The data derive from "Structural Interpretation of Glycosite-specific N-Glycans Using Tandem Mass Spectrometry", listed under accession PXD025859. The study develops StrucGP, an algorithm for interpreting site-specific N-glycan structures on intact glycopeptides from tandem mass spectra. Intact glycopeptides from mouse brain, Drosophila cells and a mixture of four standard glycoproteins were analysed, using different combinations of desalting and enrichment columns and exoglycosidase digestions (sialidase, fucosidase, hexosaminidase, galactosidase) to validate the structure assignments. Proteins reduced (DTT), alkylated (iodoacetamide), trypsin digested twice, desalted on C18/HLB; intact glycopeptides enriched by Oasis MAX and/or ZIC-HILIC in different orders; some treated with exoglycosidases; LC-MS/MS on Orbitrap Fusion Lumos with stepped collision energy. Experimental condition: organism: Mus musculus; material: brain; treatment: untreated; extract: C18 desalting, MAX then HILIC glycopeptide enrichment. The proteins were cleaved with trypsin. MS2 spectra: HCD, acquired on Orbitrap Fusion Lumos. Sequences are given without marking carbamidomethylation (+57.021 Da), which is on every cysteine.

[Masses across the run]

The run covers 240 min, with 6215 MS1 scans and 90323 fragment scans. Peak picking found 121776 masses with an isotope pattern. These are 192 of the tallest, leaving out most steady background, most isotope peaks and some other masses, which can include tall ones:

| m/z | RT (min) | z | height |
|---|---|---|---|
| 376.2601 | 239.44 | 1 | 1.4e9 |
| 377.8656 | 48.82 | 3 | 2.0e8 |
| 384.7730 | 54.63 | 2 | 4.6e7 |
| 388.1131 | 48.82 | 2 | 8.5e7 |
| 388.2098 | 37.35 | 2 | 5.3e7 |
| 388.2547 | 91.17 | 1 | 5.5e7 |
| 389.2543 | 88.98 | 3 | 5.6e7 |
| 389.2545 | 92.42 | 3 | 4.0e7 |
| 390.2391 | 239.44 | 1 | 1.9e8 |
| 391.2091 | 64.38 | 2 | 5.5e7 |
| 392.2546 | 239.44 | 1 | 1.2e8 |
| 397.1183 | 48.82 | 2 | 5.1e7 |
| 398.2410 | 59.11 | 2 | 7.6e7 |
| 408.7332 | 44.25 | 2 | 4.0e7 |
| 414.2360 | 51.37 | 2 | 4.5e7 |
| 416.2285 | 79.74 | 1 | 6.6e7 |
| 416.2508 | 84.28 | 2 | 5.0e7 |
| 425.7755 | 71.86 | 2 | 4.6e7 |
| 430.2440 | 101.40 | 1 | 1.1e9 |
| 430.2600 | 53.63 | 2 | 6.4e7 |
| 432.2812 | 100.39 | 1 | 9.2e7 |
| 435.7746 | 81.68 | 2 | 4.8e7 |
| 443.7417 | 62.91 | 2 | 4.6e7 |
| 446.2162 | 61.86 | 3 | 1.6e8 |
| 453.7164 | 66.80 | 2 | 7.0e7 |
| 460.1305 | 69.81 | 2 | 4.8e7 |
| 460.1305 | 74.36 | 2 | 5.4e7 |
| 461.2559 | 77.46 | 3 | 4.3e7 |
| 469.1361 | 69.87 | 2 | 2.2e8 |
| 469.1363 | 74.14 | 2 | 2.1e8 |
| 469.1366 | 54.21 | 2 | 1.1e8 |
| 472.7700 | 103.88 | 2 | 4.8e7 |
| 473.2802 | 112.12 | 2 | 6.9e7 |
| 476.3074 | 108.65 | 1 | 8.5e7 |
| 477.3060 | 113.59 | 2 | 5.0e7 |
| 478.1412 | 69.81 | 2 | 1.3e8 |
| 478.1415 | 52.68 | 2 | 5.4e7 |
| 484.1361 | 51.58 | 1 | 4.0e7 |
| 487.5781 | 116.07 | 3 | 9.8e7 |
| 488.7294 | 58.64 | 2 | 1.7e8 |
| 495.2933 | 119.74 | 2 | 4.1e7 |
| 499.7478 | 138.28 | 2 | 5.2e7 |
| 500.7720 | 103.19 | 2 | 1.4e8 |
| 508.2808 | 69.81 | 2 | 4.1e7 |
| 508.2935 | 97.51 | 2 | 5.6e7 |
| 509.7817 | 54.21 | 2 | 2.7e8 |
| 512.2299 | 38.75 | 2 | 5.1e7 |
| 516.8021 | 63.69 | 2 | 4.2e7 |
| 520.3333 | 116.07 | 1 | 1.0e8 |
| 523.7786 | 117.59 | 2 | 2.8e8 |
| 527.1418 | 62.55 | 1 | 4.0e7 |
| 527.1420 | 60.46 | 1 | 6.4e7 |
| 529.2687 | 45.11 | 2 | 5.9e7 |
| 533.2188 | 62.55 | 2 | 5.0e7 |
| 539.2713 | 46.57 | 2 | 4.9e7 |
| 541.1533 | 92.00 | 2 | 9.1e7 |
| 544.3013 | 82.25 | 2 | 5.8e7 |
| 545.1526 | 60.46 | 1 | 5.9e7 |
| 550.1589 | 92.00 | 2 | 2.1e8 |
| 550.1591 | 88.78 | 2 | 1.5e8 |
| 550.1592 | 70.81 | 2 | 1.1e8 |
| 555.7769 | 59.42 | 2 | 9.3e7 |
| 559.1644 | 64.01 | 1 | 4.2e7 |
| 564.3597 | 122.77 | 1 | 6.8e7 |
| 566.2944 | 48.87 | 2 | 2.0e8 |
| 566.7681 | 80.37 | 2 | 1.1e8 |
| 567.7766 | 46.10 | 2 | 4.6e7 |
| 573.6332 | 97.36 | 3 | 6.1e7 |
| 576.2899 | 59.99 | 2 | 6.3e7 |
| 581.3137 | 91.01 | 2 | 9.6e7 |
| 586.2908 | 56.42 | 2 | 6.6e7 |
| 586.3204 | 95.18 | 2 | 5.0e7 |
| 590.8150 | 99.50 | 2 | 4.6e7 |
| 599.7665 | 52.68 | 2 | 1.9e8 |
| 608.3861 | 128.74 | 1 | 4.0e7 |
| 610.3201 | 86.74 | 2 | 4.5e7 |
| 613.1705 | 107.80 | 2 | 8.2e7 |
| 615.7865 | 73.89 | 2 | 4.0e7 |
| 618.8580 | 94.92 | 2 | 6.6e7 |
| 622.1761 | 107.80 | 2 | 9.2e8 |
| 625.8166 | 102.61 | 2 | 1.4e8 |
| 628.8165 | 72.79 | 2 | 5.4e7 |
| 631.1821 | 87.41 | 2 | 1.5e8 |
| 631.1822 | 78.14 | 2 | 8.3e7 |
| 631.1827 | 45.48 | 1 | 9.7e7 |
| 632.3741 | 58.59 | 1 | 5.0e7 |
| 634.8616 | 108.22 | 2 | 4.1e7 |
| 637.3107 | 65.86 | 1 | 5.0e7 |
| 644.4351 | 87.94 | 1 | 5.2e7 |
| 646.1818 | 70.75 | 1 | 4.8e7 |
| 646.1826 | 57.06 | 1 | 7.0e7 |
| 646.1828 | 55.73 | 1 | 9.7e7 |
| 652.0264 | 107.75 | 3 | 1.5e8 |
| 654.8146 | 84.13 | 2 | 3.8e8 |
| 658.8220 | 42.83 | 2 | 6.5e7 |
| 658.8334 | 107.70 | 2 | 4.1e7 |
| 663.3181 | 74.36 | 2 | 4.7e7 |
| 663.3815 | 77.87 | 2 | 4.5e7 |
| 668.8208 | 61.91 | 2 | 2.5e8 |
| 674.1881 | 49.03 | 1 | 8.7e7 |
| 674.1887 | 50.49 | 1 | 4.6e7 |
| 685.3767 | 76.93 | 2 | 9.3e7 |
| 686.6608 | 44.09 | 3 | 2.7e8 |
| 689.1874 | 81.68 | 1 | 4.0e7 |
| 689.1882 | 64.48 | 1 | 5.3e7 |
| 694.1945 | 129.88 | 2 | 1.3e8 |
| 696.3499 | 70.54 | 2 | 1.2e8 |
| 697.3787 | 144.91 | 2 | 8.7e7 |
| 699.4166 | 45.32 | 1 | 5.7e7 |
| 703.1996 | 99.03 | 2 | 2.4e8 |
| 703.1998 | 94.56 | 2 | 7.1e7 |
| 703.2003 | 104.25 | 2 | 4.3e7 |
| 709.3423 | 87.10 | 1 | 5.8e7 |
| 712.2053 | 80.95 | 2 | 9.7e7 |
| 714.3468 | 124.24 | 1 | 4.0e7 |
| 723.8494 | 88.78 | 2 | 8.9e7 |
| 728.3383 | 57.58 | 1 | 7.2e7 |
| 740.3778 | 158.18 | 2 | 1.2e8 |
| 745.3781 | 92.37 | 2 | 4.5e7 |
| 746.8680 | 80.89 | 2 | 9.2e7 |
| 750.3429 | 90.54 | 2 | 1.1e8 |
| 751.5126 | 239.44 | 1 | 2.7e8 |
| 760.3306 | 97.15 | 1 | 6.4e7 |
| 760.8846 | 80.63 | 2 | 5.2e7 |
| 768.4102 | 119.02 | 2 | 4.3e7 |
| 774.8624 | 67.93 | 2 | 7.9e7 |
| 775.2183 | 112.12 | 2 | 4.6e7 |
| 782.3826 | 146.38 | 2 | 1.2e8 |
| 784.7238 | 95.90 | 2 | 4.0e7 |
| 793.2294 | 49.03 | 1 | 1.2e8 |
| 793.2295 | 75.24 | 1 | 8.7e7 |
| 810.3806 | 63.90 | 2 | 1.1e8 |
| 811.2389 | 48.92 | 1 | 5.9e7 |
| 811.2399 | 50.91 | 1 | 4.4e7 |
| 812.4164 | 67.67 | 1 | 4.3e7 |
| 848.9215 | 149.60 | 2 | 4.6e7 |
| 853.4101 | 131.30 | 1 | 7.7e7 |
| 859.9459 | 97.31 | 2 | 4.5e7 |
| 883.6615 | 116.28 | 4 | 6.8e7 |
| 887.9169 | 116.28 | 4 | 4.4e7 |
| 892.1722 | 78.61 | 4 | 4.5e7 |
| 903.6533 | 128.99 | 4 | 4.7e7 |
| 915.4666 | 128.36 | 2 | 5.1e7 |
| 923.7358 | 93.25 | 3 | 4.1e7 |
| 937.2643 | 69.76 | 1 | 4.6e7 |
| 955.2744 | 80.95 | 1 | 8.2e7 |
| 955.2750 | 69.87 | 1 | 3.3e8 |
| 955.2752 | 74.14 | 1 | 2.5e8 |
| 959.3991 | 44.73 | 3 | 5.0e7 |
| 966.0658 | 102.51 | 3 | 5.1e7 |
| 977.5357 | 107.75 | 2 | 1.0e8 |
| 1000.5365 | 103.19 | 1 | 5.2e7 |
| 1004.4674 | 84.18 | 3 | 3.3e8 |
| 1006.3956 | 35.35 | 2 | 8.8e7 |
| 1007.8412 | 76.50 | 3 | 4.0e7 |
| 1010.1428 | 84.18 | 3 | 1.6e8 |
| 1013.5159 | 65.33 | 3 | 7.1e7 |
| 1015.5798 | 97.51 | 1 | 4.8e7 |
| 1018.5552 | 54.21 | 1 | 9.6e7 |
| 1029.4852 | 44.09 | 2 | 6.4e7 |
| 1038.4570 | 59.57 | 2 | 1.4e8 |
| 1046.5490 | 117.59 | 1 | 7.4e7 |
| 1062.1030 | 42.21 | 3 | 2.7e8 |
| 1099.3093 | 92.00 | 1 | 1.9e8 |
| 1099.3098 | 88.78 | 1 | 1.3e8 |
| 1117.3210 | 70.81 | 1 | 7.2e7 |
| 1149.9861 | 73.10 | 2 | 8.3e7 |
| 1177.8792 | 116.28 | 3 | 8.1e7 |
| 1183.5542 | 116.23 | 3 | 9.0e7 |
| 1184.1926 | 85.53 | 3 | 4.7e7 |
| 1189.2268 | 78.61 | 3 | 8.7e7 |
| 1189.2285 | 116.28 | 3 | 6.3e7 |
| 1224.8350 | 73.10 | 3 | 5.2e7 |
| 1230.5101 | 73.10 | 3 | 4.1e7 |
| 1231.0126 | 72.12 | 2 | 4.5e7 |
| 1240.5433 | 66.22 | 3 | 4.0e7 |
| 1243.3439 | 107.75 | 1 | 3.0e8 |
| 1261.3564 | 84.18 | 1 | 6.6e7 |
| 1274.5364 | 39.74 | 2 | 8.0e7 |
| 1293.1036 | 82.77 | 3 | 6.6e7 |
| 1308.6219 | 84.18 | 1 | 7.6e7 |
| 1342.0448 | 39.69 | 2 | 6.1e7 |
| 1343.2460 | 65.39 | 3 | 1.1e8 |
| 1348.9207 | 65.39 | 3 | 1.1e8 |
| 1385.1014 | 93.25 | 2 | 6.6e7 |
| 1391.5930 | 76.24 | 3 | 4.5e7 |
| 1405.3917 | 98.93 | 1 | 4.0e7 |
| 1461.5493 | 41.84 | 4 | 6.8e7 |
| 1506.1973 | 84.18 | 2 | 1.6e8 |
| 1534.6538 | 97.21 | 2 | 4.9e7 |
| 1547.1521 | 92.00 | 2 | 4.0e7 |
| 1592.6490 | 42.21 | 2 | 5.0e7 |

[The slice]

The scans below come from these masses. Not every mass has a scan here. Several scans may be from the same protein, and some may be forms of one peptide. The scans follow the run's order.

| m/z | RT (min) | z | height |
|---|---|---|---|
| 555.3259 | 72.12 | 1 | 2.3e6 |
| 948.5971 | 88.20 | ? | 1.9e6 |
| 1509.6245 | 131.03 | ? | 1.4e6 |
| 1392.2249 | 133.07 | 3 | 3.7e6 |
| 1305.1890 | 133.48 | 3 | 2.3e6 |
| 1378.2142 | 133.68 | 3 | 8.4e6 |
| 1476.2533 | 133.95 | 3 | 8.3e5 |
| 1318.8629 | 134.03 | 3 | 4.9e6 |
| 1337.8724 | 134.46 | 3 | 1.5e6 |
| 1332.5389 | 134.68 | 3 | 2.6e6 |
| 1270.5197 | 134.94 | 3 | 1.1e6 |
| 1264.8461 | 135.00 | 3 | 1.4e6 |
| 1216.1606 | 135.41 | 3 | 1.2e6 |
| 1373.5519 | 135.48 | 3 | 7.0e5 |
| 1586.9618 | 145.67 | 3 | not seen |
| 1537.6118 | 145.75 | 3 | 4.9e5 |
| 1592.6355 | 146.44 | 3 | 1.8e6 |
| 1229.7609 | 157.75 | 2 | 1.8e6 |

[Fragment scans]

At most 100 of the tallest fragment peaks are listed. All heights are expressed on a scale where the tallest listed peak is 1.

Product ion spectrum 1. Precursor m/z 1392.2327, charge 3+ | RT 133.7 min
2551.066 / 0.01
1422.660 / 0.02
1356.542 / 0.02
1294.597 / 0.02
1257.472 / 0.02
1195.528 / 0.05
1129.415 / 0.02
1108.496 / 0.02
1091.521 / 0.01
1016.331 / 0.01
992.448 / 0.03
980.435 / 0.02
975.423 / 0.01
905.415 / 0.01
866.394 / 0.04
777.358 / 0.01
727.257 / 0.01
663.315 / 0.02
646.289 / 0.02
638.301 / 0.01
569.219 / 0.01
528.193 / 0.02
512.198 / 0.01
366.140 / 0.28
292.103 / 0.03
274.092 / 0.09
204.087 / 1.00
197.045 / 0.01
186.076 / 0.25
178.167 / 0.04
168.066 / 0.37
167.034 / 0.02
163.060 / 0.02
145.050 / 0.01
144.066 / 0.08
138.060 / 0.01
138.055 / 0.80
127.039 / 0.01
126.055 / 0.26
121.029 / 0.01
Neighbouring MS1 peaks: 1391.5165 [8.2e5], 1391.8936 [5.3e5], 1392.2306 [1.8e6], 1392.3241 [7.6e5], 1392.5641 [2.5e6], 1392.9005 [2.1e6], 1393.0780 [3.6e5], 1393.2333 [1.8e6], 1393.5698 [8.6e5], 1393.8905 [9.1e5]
Peak assignments: no ion series assigned
Likeliest peptide: none found

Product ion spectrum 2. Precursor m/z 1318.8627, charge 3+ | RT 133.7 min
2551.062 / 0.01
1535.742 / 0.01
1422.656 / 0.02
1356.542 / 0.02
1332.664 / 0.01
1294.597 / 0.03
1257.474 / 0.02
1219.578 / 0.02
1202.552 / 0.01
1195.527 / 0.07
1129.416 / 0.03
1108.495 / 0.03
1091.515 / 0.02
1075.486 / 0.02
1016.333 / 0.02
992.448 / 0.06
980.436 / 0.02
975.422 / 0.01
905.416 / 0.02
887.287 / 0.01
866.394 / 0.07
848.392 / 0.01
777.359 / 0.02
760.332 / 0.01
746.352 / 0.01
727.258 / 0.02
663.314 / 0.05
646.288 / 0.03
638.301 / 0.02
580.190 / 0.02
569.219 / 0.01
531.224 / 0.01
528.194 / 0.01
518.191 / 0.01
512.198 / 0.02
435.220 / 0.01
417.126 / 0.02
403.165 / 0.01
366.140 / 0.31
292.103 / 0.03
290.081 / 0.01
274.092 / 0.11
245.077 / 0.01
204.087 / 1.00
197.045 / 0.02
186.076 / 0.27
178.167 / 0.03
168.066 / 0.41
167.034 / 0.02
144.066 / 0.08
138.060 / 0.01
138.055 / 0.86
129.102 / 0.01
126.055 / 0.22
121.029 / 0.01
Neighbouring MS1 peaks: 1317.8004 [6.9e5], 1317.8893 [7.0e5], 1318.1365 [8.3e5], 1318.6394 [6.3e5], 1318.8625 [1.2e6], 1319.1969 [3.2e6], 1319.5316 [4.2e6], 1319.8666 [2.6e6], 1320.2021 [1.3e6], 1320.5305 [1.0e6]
Peak assignments: no ion series assigned
Likeliest peptide: unknown

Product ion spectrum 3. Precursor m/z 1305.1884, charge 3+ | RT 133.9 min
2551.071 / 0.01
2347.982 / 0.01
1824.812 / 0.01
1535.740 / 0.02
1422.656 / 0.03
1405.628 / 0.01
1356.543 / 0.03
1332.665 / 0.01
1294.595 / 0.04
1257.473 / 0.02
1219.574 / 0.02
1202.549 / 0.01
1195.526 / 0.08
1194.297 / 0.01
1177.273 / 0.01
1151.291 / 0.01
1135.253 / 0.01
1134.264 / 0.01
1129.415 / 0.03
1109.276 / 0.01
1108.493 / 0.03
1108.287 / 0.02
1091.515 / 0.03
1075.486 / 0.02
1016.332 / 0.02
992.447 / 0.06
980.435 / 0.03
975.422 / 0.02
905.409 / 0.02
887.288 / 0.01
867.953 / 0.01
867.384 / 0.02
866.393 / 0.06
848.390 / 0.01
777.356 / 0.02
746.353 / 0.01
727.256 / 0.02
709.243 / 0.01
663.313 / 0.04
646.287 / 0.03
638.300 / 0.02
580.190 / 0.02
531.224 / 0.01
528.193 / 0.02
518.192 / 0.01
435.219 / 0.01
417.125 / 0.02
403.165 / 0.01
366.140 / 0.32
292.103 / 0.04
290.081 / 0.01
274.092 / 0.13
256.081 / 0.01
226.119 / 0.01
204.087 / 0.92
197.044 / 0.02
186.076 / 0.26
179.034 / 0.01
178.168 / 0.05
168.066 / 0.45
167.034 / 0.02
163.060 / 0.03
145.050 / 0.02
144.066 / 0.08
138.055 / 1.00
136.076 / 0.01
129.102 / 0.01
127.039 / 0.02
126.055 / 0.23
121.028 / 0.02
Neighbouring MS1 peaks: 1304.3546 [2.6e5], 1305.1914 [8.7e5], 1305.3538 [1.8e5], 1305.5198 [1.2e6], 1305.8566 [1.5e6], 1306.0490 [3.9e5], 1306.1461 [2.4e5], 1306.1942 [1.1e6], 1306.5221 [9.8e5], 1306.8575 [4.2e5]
Peak assignments:
mz,ion
435.219,y4
663.313,y6 +PM
777.356,y7 +N
848.390,y8 +A
905.409,y9 +G
992.447,y10 +S
1091.515,y11 +V
1219.574,y12 +Q
1332.665,y13 +L
417.125,b4
580.190,b5 +Y
727.256,b6 +F
887.288,b7 +C
1016.332,b8 +E
1129.415,b9 +L
1257.473,b10 +Q
1356.543,b11 +V
129.102,y1-H2O
646.287,y6-NH3
975.422,y10-NH3
1202.549,y12-NH3
709.243,b6-H2O
138.055,HexNAc fragment
144.066,HexNAc fragment
168.066,HexNAc-2H2O
186.076,HexNAc-H2O
204.087,HexNAc
366.140,HexHexNAc
528.193,Hex2HexNAc
2347.982,Y0
2551.071,Y1
290.081,int. CE
403.165,int. CEL
531.224,int. CELQ
136.076,imm. Y
Likeliest peptide: DEGDYFCELQVSGANPMSSNK plus an N-glycan near 1566 Da; its composition is open
Match confidence: high, 90%

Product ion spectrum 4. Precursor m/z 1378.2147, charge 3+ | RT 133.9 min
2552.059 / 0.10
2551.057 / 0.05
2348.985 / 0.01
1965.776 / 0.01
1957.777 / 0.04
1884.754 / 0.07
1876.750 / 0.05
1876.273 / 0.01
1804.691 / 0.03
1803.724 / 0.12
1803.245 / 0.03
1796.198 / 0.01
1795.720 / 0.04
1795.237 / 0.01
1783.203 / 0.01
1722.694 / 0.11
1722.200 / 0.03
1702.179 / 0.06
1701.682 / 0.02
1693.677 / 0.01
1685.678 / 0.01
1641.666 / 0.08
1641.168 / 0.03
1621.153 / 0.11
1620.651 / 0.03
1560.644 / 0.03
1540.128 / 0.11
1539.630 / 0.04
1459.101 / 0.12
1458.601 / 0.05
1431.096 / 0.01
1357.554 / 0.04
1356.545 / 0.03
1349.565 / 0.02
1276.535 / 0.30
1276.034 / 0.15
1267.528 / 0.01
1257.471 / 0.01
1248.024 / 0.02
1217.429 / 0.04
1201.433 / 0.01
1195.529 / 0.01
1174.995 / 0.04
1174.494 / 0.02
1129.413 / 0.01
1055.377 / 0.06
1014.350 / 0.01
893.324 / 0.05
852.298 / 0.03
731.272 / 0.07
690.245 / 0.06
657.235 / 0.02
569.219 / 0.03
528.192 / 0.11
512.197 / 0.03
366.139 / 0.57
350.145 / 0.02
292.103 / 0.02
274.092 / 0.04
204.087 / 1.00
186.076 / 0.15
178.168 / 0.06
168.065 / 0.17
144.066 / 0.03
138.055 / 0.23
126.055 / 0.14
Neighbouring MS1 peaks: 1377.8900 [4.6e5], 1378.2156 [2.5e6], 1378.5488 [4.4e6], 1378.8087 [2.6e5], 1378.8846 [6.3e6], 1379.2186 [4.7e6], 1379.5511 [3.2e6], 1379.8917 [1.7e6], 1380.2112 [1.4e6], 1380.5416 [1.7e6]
Peak assignments:
mz,ion
1129.413,b9
1257.471,b10 +Q
1356.545,b11 +V
1685.678,b15
138.055,HexNAc fragment
144.066,HexNAc fragment
168.065,HexNAc-2H2O
186.076,HexNAc-H2O
204.087,HexNAc
366.139,HexHexNAc
528.192,Hex2HexNAc
1174.494,Y0++
1276.034,Y1++
1458.601,Y3++
1539.630,Y4++
1620.651,Y5++
2551.057,Y1
1174.995,Y0++ 13C
1276.535,Y1++ 13C
1357.554,b11 13C
1459.101,Y3++ 13C
1540.128,Y4++ 13C
2552.059,Y1 13C
Likeliest peptide: DEGDYFCELQVSGANPMSSNK plus an N-glycan near 1785 Da; its composition is open
Match confidence: high, 90%

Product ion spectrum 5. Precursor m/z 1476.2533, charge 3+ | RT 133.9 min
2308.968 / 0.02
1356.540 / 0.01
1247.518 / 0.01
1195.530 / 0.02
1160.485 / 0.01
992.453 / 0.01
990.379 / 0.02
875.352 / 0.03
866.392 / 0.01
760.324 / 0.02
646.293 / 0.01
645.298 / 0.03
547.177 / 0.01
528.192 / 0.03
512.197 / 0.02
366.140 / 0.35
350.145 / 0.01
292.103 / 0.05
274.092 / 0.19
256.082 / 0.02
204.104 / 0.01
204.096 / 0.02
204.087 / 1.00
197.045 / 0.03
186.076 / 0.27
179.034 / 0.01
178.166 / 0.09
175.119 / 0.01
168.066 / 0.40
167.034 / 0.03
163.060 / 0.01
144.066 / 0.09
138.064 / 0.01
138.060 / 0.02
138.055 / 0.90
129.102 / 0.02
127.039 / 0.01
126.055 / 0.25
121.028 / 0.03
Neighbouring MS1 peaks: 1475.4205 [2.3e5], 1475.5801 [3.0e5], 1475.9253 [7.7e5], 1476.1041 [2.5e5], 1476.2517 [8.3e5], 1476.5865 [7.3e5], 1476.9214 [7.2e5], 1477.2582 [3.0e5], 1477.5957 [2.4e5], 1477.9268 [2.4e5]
Peak assignments: no ion series assigned
Likeliest peptide: unknown

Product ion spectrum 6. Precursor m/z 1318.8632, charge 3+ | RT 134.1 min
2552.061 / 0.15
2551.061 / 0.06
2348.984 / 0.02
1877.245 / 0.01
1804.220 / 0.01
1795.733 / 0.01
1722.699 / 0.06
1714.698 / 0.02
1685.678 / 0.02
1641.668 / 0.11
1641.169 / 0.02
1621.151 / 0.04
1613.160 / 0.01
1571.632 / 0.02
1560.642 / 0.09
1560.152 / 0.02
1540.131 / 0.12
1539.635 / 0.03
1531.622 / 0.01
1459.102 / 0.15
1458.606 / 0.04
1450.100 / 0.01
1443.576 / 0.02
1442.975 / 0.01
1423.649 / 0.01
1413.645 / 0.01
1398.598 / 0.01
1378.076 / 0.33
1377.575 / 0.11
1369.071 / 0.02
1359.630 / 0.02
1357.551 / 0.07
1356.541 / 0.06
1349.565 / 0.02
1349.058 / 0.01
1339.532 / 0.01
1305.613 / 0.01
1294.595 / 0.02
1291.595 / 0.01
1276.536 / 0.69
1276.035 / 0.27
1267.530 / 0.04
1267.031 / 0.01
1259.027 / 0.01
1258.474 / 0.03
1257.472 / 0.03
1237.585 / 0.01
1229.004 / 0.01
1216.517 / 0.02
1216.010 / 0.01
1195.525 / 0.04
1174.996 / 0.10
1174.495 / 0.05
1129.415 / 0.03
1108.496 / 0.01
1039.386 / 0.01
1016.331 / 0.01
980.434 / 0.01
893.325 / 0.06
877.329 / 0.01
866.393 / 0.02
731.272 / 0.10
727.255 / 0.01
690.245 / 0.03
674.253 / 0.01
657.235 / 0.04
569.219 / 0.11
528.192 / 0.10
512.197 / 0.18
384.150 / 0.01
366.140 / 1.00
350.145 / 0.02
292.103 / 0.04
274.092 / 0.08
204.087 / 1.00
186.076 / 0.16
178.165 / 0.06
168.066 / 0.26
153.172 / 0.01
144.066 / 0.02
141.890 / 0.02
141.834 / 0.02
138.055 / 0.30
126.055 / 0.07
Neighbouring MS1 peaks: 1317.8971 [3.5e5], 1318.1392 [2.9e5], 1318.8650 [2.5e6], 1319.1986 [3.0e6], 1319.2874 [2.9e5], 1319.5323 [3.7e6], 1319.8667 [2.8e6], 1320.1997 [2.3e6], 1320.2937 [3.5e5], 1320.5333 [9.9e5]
Peak assignments:
mz,ion
727.255,b6
1016.331,b8 +CE
1129.415,b9 +L
1257.472,b10 +Q
1356.541,b11 +V
1443.576,b12 +S
1571.632,b14 +GA
1685.678,b15 +N
138.055,HexNAc fragment
144.066,HexNAc fragment
168.066,HexNAc-2H2O
186.076,HexNAc-H2O
204.087,HexNAc
366.140,HexHexNAc
512.197,HexHexNAcFuc
528.192,Hex2HexNAc
1174.495,Y0++
1276.035,Y1++
1349.058,Y1+Fuc++
1377.575,Y2++
1458.606,Y3++
1539.635,Y4++
2551.061,Y1
1174.996,Y0++ 13C
1258.474,b10 13C
1276.536,Y1++ 13C
1349.565,Y1+Fuc++ 13C
1357.551,b11 13C
1378.076,Y2++ 13C
2552.061,Y1 13C
Likeliest peptide: DEGDYFCELQVSGANPMSSNK plus an N-glycan near 1607 Da; its composition is open
Match confidence: high, 90%

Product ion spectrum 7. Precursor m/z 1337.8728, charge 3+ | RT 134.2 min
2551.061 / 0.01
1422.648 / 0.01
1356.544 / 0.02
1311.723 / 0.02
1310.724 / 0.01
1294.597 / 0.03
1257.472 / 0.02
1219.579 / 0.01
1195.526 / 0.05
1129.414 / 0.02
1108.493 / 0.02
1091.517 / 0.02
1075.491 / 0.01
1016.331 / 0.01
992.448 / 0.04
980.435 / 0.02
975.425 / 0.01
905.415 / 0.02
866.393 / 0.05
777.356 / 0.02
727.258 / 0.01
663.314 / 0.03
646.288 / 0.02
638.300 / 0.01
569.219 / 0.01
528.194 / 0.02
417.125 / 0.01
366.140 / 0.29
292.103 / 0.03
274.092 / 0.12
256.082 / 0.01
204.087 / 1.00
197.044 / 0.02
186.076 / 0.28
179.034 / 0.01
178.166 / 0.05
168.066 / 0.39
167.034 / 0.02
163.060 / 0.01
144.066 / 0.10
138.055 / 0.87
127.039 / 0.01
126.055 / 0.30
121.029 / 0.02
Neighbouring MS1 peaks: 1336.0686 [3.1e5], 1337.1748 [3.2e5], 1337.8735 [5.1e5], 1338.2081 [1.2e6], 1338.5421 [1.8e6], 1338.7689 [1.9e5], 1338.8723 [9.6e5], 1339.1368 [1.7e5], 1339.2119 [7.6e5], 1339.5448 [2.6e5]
Peak assignments: no ion series assigned
Likeliest peptide: no confident match

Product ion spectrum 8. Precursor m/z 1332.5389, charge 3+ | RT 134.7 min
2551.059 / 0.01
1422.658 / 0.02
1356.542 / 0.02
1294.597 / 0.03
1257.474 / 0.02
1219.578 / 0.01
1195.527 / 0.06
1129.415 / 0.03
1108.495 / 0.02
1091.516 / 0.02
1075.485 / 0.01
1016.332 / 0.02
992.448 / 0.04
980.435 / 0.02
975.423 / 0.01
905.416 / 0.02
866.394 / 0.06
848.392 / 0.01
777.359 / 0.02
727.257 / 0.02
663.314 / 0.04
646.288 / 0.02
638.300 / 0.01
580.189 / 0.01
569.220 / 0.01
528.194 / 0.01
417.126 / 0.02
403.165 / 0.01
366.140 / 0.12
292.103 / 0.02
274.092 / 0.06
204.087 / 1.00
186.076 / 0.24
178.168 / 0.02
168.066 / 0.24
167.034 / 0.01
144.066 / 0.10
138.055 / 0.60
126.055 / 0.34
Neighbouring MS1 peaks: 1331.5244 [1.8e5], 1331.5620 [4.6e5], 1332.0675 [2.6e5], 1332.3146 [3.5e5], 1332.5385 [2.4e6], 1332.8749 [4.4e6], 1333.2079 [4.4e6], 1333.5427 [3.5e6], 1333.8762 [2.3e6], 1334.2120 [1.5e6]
Peak assignments: no ion series assigned
Likeliest peptide: not identified

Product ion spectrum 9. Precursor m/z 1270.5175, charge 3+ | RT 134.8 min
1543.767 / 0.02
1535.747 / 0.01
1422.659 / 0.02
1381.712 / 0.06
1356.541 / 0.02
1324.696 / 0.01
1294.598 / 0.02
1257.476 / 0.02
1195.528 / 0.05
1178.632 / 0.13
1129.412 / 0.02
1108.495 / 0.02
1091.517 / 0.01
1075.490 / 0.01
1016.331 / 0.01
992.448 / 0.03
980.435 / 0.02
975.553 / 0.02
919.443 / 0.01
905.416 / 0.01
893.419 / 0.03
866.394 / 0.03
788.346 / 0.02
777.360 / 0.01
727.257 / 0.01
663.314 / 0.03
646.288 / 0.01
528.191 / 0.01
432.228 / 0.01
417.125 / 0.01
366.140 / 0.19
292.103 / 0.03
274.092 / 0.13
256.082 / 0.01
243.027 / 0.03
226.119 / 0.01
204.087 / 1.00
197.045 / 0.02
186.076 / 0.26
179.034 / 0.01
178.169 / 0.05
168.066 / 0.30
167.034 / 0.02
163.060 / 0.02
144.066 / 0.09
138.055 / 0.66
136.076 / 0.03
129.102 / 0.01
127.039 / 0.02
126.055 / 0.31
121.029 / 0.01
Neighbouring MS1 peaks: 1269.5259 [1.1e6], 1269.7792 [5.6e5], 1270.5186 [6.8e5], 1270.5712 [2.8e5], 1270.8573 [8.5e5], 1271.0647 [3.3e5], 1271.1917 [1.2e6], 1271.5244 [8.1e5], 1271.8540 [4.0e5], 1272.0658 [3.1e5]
Peak assignments: no ion series assigned
Likeliest peptide: unidentified

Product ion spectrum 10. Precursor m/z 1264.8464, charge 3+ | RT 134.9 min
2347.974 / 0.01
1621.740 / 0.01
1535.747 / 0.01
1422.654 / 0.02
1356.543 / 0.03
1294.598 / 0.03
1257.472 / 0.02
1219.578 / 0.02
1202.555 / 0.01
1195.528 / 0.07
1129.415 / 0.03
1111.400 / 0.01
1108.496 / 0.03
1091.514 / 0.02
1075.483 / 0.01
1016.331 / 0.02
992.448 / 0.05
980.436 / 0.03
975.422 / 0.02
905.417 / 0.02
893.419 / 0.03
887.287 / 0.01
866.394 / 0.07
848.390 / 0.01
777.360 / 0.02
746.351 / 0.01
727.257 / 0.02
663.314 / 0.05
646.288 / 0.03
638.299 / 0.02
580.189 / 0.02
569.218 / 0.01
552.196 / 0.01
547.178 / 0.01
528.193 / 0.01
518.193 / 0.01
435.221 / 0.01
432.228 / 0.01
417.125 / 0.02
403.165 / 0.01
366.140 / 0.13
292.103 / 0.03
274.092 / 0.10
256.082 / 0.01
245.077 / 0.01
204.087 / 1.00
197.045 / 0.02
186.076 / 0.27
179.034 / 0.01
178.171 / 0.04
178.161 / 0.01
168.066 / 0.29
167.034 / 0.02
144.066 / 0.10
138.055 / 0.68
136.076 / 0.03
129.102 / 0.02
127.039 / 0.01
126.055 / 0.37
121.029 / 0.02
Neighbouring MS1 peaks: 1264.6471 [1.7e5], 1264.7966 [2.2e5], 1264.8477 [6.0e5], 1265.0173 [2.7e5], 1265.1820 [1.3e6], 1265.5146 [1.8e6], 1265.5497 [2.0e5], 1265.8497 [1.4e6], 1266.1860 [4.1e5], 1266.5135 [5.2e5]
Peak assignments: no ion series assigned
Likeliest peptide: no reliable match

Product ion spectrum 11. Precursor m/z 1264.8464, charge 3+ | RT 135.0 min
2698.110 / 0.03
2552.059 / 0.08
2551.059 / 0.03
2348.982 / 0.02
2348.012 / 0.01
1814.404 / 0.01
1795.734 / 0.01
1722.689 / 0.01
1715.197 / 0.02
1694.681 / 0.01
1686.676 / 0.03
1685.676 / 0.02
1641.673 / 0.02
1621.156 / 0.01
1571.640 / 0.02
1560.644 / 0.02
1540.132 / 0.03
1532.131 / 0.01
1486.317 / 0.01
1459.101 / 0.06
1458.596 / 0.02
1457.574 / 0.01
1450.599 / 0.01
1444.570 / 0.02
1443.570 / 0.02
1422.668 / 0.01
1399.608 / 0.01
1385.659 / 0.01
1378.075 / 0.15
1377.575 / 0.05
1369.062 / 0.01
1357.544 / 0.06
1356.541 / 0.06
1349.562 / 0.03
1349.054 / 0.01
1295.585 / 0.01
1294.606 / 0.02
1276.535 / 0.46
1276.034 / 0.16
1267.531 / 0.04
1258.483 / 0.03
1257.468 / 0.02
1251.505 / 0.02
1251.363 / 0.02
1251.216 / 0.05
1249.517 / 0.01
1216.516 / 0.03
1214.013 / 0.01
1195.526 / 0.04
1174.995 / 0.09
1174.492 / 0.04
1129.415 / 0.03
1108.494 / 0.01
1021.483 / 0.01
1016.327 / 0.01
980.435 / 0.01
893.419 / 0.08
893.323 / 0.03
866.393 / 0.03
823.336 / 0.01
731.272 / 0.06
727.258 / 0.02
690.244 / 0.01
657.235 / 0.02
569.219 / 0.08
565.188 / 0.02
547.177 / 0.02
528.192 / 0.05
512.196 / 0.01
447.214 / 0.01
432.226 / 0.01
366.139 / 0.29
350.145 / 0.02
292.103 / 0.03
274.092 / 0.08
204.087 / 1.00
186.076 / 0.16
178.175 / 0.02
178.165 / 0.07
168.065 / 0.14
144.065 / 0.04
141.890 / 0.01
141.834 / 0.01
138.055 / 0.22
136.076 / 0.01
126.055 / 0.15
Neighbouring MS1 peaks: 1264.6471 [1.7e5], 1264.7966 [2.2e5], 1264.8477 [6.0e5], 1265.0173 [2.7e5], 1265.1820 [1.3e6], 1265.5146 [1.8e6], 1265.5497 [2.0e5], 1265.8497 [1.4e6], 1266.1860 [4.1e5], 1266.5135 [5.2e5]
Peak assignments:
mz,ion
727.258,b6
1016.327,b8 +CE
1129.415,b9 +L
1257.468,b10 +Q
1356.541,b11 +V
1443.570,b12 +S
1571.640,b14 +GA
1685.676,b15 +N
138.055,HexNAc fragment
144.065,HexNAc fragment
168.065,HexNAc-2H2O
186.076,HexNAc-H2O
204.087,HexNAc
366.139,HexHexNAc
512.196,HexHexNAcFuc
528.192,Hex2HexNAc
1174.492,Y0++
1276.034,Y1++
1349.054,Y1+Fuc++
1377.575,Y2++
1450.599,Y2+Fuc++
1458.596,Y3++
2551.059,Y1
136.076,imm. Y
1174.995,Y0++ 13C
1276.535,Y1++ 13C
1349.562,Y1+Fuc++ 13C
1357.544,b11 13C
1444.570,b12 13C
1459.101,Y3++ 13C
1686.676,b15 13C
Likeliest peptide: DEGDYFCELQVSGANPMSSNK with an N-glycan of about 1445 Da, composition not settled
Match confidence: high, 90%

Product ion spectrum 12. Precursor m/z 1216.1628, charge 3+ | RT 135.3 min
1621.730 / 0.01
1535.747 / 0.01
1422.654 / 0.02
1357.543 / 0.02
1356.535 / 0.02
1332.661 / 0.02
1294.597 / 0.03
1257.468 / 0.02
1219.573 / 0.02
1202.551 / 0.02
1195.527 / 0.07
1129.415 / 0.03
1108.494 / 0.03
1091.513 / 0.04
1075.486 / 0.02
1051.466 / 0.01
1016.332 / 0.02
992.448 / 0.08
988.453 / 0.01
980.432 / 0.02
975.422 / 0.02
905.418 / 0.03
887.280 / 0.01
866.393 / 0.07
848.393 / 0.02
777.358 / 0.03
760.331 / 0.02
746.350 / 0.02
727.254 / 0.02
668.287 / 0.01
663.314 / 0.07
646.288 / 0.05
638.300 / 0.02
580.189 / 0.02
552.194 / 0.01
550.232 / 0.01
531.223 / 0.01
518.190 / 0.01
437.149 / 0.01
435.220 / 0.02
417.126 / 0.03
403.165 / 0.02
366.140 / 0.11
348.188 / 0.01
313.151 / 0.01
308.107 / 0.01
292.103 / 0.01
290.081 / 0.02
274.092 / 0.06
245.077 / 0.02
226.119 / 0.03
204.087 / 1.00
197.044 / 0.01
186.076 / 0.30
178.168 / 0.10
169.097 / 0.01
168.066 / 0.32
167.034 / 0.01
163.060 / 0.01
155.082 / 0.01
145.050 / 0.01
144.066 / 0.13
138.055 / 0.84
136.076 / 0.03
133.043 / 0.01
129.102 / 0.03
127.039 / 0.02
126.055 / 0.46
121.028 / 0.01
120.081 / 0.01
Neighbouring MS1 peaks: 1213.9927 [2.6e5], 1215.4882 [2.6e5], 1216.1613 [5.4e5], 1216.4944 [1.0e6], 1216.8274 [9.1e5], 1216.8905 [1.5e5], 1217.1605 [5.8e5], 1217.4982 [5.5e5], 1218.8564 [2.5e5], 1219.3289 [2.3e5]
Peak assignments: no ion series assigned
Likeliest peptide: none found

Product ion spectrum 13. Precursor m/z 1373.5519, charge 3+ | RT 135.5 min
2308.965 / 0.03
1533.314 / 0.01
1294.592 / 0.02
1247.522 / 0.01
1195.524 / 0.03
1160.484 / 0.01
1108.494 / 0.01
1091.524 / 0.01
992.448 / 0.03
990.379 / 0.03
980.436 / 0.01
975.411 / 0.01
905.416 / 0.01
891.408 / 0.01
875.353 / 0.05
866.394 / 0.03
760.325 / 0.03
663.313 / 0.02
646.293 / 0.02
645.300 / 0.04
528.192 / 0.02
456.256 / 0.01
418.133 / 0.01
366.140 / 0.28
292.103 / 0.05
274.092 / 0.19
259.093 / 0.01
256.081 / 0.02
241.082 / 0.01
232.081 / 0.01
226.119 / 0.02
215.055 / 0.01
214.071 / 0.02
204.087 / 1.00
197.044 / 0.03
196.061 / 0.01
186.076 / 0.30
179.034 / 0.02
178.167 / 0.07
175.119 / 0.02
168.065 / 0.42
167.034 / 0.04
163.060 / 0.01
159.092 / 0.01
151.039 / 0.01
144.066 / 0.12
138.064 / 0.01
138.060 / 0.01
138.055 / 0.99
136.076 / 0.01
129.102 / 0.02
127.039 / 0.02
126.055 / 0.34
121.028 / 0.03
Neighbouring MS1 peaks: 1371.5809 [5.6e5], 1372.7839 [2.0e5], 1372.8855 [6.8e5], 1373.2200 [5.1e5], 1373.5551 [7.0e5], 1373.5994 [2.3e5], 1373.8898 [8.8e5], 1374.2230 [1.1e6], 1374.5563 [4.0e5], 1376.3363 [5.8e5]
Peak assignments: no ion series assigned
Likeliest peptide: not identified

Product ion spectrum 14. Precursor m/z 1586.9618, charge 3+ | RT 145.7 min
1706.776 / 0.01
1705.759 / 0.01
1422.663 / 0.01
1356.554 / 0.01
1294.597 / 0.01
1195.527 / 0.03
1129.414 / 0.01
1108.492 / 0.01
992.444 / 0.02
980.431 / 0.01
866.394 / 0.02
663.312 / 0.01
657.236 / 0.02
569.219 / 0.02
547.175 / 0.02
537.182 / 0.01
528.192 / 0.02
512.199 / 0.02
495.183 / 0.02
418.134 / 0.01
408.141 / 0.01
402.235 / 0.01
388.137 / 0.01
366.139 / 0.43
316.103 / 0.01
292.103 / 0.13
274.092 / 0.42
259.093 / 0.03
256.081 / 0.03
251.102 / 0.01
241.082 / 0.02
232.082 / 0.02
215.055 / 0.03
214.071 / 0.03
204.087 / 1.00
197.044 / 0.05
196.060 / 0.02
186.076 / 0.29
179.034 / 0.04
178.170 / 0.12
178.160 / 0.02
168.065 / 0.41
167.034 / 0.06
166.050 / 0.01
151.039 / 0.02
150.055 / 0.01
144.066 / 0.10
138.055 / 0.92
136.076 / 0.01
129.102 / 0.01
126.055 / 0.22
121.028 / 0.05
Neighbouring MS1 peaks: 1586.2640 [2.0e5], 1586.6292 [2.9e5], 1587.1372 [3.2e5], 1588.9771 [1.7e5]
Peak assignments: no ion series assigned
Likeliest peptide: unidentified

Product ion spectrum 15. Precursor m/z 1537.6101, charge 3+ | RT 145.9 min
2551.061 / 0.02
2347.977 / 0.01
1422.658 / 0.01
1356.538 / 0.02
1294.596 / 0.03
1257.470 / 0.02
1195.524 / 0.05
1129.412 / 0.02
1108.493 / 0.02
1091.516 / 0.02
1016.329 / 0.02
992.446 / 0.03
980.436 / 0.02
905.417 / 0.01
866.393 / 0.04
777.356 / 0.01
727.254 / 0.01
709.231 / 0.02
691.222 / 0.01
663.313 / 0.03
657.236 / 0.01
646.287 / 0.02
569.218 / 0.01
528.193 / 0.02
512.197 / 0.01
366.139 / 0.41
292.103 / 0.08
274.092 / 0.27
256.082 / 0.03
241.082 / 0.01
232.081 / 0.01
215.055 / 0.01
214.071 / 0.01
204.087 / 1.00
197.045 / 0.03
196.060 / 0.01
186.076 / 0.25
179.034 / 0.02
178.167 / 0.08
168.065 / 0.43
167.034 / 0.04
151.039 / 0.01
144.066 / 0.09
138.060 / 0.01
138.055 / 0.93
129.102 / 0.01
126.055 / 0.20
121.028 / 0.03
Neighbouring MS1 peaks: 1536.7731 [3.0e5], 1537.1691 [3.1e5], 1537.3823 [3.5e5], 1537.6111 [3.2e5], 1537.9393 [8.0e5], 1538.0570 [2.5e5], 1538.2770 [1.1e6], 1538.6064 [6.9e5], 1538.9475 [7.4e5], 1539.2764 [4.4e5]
Peak assignments:
mz,ion
663.313,y6
777.356,y7 +N
905.417,y9 +GA
992.446,y10 +S
1091.516,y11 +V
727.254,b6
1016.329,b8 +CE
1129.412,b9 +L
1257.470,b10 +Q
1356.538,b11 +V
129.102,y1-H2O
646.287,y6-NH3
138.055,HexNAc fragment
144.066,HexNAc fragment
168.065,HexNAc-2H2O
186.076,HexNAc-H2O
204.087,HexNAc
274.092,NeuAc-H2O
292.103,NeuAc
366.139,HexHexNAc
512.197,HexHexNAcFuc
528.193,Hex2HexNAc
657.236,HexHexNAcNeuAc
2347.977,Y0
2551.061,Y1
Likeliest peptide: DEGDYFCELQVSGANPMSSN[Glycan:HexNAc5Hex5Fuc1NeuAc1]K
Match confidence: high, 90%

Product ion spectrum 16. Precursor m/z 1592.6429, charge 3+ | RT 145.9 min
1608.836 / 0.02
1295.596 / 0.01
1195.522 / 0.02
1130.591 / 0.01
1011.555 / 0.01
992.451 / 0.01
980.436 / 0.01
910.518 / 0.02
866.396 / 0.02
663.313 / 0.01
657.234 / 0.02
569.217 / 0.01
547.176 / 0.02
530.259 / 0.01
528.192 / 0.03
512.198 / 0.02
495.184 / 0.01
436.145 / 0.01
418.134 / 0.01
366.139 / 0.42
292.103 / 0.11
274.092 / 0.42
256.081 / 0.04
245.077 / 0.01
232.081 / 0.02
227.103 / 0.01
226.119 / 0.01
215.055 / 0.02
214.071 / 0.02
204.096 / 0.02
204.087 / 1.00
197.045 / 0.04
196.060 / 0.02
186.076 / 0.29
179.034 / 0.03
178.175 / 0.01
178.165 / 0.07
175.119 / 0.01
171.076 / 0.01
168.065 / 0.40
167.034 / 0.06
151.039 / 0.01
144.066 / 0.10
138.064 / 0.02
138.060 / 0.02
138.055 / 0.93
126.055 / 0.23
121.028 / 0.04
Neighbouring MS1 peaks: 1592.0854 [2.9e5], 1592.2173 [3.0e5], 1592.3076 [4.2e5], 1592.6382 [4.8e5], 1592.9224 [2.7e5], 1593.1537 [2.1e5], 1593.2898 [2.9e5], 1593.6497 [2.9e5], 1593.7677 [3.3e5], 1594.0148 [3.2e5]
Peak assignments: no ion series assigned
Likeliest peptide: unassigned

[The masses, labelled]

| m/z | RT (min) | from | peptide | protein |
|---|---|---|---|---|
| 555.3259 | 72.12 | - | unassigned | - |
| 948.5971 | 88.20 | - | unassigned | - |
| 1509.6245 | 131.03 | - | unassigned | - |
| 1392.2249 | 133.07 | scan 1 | unassigned | - |
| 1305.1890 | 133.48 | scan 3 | DEGDYFCELQVSGANPMSSNK with an N-glycan of about 1566 Da, composition not settled | Thy1 |
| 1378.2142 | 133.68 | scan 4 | DEGDYFCELQVSGANPMSSNK plus an N-glycan near 1785 Da; its composition is open | Thy1 |
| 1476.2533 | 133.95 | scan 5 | unassigned | - |
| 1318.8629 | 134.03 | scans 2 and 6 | DEGDYFCELQVSGANPMSSNK carrying about 1607 Da of N-glycan of unsettled composition | Thy1 |
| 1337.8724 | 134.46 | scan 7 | unassigned | - |
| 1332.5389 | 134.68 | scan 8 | unassigned | - |
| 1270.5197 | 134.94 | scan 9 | unassigned | - |
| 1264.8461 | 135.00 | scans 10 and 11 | DEGDYFCELQVSGANPMSSNK plus an N-glycan near 1445 Da; its composition is open | Thy1 |
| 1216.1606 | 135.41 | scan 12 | unassigned | - |
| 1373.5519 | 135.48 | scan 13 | unassigned | - |
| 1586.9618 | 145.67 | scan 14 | unassigned | - |
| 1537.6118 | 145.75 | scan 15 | DEGDYFCELQVSGANPMSSN[Glycan:HexNAc5Hex5Fuc1NeuAc1]K | Thy1 |
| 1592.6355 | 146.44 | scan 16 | unassigned | - |
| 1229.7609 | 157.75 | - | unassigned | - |